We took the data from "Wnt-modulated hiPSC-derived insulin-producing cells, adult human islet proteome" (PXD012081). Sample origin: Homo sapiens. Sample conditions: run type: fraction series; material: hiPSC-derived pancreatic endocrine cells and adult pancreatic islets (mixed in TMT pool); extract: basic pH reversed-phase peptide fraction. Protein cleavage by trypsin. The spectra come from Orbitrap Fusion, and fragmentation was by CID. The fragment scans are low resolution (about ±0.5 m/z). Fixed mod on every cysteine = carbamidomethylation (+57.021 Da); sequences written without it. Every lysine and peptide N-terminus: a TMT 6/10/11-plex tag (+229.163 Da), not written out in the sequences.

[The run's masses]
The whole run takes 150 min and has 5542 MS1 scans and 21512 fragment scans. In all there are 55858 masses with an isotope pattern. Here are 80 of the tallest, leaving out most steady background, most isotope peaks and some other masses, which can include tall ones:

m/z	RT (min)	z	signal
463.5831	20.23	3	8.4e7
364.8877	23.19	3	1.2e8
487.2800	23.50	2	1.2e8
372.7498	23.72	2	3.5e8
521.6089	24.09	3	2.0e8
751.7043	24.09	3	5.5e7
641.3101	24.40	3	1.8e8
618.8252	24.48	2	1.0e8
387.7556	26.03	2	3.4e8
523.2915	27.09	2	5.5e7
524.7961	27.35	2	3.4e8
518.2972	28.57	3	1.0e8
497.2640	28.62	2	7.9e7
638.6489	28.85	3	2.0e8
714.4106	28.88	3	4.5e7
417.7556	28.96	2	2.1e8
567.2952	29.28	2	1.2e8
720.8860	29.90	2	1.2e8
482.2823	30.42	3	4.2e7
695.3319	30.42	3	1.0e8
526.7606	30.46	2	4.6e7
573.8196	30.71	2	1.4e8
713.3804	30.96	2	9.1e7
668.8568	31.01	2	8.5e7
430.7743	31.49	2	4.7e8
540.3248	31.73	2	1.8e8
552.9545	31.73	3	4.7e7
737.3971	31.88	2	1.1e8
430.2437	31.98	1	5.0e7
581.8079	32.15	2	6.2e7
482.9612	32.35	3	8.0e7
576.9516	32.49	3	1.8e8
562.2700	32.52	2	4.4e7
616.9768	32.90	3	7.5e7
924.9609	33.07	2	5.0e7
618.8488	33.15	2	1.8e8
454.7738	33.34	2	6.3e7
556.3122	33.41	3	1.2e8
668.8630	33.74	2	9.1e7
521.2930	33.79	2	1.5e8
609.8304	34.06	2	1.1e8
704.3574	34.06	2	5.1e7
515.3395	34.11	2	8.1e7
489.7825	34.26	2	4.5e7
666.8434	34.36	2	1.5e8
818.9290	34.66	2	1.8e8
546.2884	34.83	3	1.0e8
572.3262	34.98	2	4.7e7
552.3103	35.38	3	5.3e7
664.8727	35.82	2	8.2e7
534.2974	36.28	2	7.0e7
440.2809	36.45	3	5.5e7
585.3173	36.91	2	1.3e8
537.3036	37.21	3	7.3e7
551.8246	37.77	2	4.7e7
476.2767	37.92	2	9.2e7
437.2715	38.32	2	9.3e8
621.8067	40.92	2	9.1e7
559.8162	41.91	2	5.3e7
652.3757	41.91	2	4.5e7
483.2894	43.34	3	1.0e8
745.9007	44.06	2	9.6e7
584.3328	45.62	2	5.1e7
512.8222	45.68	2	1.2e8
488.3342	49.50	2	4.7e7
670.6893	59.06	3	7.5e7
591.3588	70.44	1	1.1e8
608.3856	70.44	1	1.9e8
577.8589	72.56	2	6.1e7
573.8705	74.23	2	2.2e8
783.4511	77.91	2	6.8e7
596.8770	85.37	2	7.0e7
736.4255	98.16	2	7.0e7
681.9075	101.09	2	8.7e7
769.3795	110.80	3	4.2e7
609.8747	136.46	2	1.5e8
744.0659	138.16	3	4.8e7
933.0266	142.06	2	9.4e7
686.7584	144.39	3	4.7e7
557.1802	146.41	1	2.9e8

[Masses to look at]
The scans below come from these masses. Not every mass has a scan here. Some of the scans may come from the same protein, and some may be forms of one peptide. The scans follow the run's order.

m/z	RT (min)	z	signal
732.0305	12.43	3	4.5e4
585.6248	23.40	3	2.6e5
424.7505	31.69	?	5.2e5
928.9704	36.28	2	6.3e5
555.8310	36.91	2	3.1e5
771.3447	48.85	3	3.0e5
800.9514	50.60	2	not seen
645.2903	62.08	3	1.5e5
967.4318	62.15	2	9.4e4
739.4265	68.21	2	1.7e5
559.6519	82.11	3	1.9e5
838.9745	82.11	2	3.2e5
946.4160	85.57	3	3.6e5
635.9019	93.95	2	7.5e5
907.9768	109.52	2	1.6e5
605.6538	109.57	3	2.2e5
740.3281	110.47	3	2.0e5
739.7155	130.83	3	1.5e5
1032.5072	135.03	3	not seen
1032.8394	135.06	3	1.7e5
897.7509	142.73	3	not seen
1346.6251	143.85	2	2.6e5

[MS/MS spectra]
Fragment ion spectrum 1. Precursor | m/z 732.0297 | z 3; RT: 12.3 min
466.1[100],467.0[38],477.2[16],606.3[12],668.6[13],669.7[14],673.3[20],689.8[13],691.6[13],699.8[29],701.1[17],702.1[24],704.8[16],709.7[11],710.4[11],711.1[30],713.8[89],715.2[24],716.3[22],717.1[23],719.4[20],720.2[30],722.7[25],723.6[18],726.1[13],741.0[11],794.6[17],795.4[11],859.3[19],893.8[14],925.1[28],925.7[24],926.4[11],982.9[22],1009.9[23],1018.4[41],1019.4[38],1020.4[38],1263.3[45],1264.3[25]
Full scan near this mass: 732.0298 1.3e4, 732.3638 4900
Proposed sequence: DGGKDGAGTQGGEESQSR - 90%
Peak identities: 477.2 y4; 606.3 y5; 1263.3 y13; 689.8 y14(2+); 925.7 y17(2+); 466.1 b5(2+); 673.3 b10(2+); 702.1 b11(2+); 859.3 b14(2+) or y15-18(2+); 726.1 prec-18(3+); 1264.3 y13+i

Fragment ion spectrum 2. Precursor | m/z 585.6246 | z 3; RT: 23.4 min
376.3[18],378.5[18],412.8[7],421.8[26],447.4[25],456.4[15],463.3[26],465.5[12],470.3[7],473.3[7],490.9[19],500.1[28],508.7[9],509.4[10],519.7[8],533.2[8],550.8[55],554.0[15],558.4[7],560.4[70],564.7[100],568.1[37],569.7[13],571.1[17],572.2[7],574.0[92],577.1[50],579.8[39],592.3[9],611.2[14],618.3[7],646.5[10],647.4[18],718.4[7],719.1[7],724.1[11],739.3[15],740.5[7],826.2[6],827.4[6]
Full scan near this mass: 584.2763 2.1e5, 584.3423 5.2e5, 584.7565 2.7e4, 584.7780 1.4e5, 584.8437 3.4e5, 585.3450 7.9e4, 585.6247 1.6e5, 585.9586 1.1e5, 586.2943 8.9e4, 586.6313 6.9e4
Proposed sequence: EGSDHSSSFESK - 99%
Peak identities: 376.3 y1; 463.3 y2; 592.3 y3; 739.3 y4; 569.7 y8(2+); 447.4 y10(3+); 618.3 b4; 378.5 b5(2+); 421.8 b6(2+); 465.5 b7(2+); 508.7 b8(2+); 456.4 b7-18(2+); 579.8 prec-18(3+)

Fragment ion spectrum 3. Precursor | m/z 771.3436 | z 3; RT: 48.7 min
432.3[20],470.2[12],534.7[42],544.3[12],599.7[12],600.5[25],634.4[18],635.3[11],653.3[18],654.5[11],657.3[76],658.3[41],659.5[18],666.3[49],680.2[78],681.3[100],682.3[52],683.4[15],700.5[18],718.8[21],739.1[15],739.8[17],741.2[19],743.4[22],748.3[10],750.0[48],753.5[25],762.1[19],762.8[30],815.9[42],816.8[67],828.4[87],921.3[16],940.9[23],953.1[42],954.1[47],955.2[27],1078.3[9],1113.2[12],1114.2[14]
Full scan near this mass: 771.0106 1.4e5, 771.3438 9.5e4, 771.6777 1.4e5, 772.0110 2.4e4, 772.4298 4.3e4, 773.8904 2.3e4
Proposed sequence: AWGHPCEMCPAQPQPCR with an M+1 precursor - 25%; alternatively AWGHPCEMCPAQ[Deamidated]PQPCR - 20%; alternatively other - 55%
The 1 Da shift has two readings: isotope or deamidation.
Peak identities for the first candidate: 432.3 y3; 657.3 y5; 815.9 y13(2+); 544.3 b3; 681.3 b4; 534.7 b7(2+); 599.7 b8(2+); 680.2 b9(2+); 940.9 b14(2+); 653.3 a4; 658.3 y5+i; 682.3 b4+i

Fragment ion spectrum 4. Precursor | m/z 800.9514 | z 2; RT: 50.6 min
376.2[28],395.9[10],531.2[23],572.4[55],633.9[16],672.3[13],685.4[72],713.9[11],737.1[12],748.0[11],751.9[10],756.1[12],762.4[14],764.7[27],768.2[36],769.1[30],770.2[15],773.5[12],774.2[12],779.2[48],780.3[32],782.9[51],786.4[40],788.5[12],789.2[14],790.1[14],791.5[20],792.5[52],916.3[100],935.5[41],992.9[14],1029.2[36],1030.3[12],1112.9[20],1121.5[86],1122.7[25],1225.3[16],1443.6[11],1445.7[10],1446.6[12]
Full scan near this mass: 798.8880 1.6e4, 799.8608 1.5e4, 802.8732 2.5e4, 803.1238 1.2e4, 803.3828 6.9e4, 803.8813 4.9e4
Proposed sequence: ANQEEDIPVK - 90%
Peak identities: 376.2 y1; 572.4 y3; 685.4 y4; 672.3 b4; 916.3 b6; 1029.2 b7; 1225.3 b9; 1030.3 b7+i

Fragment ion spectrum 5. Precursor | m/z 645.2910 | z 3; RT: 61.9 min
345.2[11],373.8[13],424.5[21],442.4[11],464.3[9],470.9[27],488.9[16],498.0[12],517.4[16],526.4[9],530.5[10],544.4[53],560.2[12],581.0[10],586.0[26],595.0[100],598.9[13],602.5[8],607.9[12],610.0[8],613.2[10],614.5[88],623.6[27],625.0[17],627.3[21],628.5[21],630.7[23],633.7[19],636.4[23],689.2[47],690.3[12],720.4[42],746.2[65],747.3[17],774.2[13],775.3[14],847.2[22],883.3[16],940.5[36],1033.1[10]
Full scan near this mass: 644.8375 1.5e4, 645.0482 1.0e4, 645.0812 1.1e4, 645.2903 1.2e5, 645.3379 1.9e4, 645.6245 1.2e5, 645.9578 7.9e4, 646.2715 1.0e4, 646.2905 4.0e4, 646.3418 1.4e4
Proposed sequence: CACVYGFTGPQCER - 99%
Peak identities: 689.2 y5; 345.2 y5(2+); 746.2 y6; 373.8 y6(2+); 847.2 y7; 498.0 y8(2+); 526.4 y9(2+); 607.9 y10(2+); 883.3 b5; 940.5 b6; 544.4 b7(2+); 595.0 b8(2+); 614.5 b9-18(2+); 690.3 y5+i; 747.3 y6+i

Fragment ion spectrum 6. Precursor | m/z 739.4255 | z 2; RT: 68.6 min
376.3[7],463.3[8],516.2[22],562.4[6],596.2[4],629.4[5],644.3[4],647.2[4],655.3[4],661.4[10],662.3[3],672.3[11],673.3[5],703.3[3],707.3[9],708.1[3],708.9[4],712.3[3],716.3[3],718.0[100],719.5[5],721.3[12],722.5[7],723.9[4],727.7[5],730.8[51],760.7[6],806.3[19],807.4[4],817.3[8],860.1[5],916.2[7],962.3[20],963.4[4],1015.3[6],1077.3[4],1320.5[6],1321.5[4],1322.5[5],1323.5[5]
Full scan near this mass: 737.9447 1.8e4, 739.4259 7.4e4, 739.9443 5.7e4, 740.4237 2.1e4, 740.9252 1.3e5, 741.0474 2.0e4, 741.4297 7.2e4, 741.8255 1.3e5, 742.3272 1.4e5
Proposed sequence: GGGDMAVVVSK - 99%
Peak identities: 376.3 y1; 463.3 y2; 562.4 y3; 661.4 y4; 962.3 y7; 596.2 y10(2+); 516.2 b4; 647.2 b5; 718.0 b6; 817.3 b7; 916.2 b8; 644.3 y4-17; 629.4 b5-18; 730.8 prec-18(2+); 662.3 y4+i; 963.4 y7+i

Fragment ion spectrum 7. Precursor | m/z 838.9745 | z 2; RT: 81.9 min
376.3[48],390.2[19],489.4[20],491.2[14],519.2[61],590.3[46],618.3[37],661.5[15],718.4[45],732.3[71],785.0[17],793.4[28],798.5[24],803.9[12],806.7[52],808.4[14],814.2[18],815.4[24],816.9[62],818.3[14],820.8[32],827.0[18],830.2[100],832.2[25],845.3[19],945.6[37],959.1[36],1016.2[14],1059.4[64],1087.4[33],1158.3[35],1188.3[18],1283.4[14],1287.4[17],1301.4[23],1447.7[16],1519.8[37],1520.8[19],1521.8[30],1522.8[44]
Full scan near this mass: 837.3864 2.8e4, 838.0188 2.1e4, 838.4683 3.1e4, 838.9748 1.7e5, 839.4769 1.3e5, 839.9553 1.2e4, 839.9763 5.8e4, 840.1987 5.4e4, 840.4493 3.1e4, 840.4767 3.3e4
Proposed sequence: CEVNINGATLK - 99%
Peak identities: 376.3 y1; 489.4 y2; 661.5 y4; 718.4 y5; 832.2 y6; 945.6 y7; 1059.4 y8; 1158.3 y9; 1287.4 y10; 390.2 b1; 519.2 b2; 618.3 b3; 732.3 b4; 845.3 b5; 1016.2 b7; 1087.4 b8; 1301.4 b10; 815.4 y6-17; 1283.4 b10-18; 491.2 a2; 590.3 y3 or a3; 830.2 prec-18(2+)

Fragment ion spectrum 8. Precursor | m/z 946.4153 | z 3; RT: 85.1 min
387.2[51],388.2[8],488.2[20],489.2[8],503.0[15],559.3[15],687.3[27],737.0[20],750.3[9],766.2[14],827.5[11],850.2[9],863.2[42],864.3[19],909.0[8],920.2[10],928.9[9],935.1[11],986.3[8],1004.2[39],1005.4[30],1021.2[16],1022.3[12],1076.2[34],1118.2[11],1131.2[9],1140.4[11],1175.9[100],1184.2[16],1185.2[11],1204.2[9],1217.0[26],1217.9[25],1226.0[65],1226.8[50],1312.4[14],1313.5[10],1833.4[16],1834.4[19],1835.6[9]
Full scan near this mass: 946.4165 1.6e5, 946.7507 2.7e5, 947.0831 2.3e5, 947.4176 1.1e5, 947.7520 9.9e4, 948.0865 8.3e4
Proposed sequence: CVNM[Oxidation]IGTYQCSCNPGYQATPDR - 99%
Peak identities: 387.2 y3; 488.2 y4; 559.3 y5; 687.3 y6; 850.2 y7; 1004.2 y9; 827.5 y14(2+); 909.0 y15(2+); 750.3 b4; 863.2 b5; 920.2 b6; 1021.2 b7; 1184.2 b8; 1312.4 b9; 1833.4 b13; 1076.2 b16(2+); 1140.4 b17(2+); 1175.9 b18(2+); 1226.0 b19(2+); 986.3 y9-18; 1217.0 b19-18(2+); 1118.2 y10 or y19(2+); 388.2 y3+i; 864.3 b5+i; 1022.3 b7+i; 1185.2 b8+i; 1313.5 b9+i; 1834.4 b13+i

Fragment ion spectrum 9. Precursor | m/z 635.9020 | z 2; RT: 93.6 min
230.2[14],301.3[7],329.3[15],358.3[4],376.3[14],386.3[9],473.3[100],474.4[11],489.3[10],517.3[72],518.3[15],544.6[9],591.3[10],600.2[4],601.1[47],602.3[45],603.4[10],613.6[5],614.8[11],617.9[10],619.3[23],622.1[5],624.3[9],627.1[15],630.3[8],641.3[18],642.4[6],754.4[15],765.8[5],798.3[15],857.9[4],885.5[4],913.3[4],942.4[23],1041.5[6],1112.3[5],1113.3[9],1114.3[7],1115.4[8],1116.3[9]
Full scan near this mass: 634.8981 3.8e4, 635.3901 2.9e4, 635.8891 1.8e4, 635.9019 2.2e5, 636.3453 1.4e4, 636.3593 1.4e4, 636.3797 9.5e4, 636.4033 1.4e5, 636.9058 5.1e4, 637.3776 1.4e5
Proposed sequence: VGMIPAPK - 99%
Peak identities: 376.3 y1; 473.3 y2; 544.6 y3; 641.3 y4; 754.4 y5; 885.5 y6; 942.4 y7; 329.3 b1; 386.3 b2; 517.3 b3; 630.3 b4; 798.3 b6; 301.3 a1; 489.3 a3; 627.1 prec-18(2+); 474.4 y2+i; 518.3 b3+i; 642.4 y4+i

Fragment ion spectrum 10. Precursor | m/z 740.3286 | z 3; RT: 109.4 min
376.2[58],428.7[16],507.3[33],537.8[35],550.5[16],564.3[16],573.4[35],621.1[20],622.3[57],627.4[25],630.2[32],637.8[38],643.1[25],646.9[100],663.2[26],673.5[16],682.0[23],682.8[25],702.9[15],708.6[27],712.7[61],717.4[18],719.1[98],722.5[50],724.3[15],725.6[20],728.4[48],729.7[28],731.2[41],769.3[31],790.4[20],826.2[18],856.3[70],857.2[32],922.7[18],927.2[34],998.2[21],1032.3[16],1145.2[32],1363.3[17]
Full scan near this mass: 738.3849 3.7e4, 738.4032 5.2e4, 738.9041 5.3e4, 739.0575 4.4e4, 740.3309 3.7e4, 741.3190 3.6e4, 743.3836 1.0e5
Proposed sequence: CLCYDGFM[Oxidation]ASM[Oxidation]DMK - 99%
Peak identities: 376.2 y1; 507.3 y2; 622.3 y3; 769.3 y4; 856.3 y5; 428.7 y5(2+); 927.2 y6; 537.8 y7(2+); 663.2 b3; 826.2 b4; 998.2 b6; 573.4 b7(2+); 646.9 b8(2+); 1363.3 b9; 682.0 b9(2+); 725.6 b10(2+); 922.7 b13(2+); 564.3 b7-18(2+); 637.8 b8-18(2+); 673.5 b9-18(2+); 790.4 b11-18(2+); 857.2 y5+i

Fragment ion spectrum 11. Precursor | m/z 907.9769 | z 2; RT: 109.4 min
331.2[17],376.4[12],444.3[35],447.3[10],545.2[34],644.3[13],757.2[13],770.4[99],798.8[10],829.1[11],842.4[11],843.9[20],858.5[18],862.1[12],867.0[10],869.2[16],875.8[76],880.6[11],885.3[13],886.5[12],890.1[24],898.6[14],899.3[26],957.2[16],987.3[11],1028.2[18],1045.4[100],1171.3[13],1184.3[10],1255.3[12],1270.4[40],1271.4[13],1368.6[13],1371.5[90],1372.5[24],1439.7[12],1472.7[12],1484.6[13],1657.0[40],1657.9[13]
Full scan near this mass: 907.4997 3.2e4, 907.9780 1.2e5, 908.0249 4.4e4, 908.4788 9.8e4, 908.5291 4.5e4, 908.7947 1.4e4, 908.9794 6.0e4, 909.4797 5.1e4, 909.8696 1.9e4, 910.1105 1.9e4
Proposed sequence: TLPGGN[Deamidated]QCIVPICR - 98%
Peak identities: 545.2 y4; 644.3 y5; 757.2 y6; 1045.4 y8; 1371.5 y12; 1484.6 y13; 331.2 b1; 444.3 b2; 770.4 b6; 1171.3 b9; 1270.4 b10; 880.6 b7-18; 1271.4 b10+i; 1372.5 y12+i

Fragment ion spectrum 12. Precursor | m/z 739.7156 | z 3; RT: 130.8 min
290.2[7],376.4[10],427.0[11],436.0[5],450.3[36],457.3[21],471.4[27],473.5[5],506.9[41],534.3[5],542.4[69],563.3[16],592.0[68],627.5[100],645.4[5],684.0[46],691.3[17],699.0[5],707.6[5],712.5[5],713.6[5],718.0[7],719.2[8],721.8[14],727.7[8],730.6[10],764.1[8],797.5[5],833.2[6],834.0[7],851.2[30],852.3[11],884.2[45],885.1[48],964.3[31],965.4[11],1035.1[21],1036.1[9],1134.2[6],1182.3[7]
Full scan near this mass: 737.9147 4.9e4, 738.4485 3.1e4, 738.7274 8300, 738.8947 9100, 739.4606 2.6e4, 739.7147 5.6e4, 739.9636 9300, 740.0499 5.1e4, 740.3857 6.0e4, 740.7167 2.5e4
Proposed sequence: GAVPGTSAAAAVAICQLCDR - 99%
Peak identities: 290.2 y2; 450.3 y3; 563.3 y4; 691.3 y5; 851.2 y6; 964.3 y7; 457.3 b3; 712.5 b6; 471.4 b9(2+); 506.9 b10(2+); 542.4 b11(2+); 592.0 b12(2+); 627.5 b13(2+); 684.0 b14(2+); 764.1 b15(2+); 884.2 b17(2+); 833.2 y6-18; 852.3 y6+i; 965.4 y7+i

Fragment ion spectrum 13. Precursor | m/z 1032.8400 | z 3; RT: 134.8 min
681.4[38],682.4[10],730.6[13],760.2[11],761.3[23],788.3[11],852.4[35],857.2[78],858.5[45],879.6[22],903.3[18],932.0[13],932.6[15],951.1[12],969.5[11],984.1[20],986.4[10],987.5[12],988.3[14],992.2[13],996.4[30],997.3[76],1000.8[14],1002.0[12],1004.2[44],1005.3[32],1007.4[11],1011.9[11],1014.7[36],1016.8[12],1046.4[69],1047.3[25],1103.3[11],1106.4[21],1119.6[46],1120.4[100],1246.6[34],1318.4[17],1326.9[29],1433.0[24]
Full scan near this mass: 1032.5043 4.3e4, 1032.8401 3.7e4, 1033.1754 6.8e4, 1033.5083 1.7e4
Proposed sequence: IKGVTCEDVNECEVFPGVCPN[Deamidated]GR with an M+1 precursor - 90%
Peak identities: 760.2 y7; 857.2 y8; 1004.2 y9; 1103.3 y10; 761.3 y13(2+); 681.4 b8(2+); 852.4 b11(2+); 932.6 b12(2+); 997.3 b13(2+); 1046.4 b14(2+); 1326.9 b19(2+); 1433.0 b21(2+); 1120.4 y19(2+) or b15(2+); 1246.6 b7 or b18(2+); 1005.3 y9+i

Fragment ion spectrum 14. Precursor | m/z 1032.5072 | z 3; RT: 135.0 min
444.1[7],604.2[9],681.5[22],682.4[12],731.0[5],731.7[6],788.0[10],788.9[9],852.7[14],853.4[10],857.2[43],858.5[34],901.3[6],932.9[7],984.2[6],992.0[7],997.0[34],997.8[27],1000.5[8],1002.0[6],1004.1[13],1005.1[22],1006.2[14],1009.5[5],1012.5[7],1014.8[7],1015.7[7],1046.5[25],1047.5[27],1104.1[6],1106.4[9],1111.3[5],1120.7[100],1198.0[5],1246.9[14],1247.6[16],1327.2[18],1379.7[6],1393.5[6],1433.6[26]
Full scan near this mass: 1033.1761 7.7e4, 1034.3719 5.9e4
Proposed sequence: IKGVTCEDVNECEVFPGVCPN[Deamidated]GR - 90%
Peak identities: 444.1 y4; 604.2 y5; 857.2 y8; 1004.1 y9; 1120.7 y19(2+); 681.5 b8(2+); 731.0 b9(2+); 788.0 b10(2+); 852.7 b11(2+); 932.9 b12(2+); 997.0 b13(2+); 1046.5 b14(2+); 1246.9 b18(2+) or b7

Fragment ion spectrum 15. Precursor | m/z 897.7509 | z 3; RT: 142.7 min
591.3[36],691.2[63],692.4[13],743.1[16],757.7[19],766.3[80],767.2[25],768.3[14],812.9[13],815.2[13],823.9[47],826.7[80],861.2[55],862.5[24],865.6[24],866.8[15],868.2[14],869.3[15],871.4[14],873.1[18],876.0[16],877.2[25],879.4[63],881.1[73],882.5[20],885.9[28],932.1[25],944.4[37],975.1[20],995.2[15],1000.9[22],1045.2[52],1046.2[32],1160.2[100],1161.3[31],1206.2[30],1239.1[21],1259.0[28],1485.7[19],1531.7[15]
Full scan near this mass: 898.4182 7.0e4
Proposed sequence: DINECALDPDICANGICENLR - 90%
Peak identities: 691.2 y5; 861.2 y7; 975.1 y8; 1206.2 y10; 766.3 y13(2+); 823.9 y14(2+); 932.1 b6; 1045.2 b7; 1160.2 b8; 743.1 b11(2+); 944.4 b15(2+); 1000.9 b16(2+); 1259.0 b20(2+); 692.4 y5+i; 1161.3 b8+i

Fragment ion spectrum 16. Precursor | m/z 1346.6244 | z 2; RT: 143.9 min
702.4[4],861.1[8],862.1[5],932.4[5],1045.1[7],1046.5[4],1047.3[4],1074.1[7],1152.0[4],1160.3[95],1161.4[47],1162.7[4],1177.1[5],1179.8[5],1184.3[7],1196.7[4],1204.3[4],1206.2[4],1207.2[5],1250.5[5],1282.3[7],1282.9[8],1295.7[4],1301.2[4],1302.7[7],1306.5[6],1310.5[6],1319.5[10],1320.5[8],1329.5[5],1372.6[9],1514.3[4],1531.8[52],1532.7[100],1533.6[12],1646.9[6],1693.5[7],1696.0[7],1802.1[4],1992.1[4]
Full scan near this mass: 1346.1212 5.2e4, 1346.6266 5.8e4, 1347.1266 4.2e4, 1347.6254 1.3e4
Proposed sequence: DINECALDPDICANGICENLR with an M+1 precursor - 90%
Peak identities: 1046.5 y9; 1319.5 y11; 1531.8 y13; 932.4 b6; 1160.3 b8; 1372.6 b10; 1302.7 y11-17; 1161.4 b8+i; 1320.5 y11+i

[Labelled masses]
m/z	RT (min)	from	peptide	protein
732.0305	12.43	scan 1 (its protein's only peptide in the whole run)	DGGKDGAGTQGGEESQSR	TRIM56 (rests on one peptide)
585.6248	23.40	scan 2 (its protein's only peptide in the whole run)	EGSDHSSSFESK	PHF3 (rests on one peptide)
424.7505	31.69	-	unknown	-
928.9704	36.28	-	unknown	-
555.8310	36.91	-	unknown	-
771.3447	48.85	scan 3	AWGHPCEMCPAQPQPCR with an M+1 precursor (only a guess)	FBN2, if the peptide is right
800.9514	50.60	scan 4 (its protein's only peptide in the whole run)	ANQEEDIPVK	SHPRH (rests on one peptide)
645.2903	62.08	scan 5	CACVYGFTGPQCER	FBN2
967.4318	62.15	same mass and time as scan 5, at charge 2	CACVYGFTGPQCER	FBN2
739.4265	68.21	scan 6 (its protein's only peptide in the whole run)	GGGDMAVVVSK	TDRKH (rests on one peptide)
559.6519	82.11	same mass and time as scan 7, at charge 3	CEVNINGATLK	FBN2
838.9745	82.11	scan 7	CEVNINGATLK	FBN2
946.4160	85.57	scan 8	CVNM[Oxidation]IGTYQCSCNPGYQATPDR	FBN2
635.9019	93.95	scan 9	VGMIPAPK	SUGP2
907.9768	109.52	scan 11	TLPGGN[Deamidated]QCIVPICR	FBN2 (or a close relative)
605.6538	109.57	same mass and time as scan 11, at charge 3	TLPGGN[Deamidated]QCIVPICR	FBN2 (or a close relative)
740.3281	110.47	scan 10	CLCYDGFM[Oxidation]ASM[Oxidation]DMK	FBN2
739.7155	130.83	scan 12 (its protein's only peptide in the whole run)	GAVPGTSAAAAVAICQLCDR	TRIM67 (rests on one peptide)
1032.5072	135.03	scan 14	IKGVTCEDVNECEVFPGVCPN[Deamidated]GR	FBN2
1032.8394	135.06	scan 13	IKGVTCEDVNECEVFPGVCPN[Deamidated]GR with an M+1 precursor	FBN2
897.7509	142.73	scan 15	DINECALDPDICANGICENLR	FBN2
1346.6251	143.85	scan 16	DINECALDPDICANGICENLR with an M+1 precursor	FBN2

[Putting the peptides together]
- Scans 5, 7, 8, 10, 11, 13, 14, 15 and 16: 7 peptides of Fibrillin-2 (FBN2, P35556). These scans cover residues 103-116, 196-209, 768-788, 907-917, 948-970, 1216-1237 and 1308-1321 of its 2912 residues. 1 of the peptides could also come from a close relative. Scan 3 may belong here too.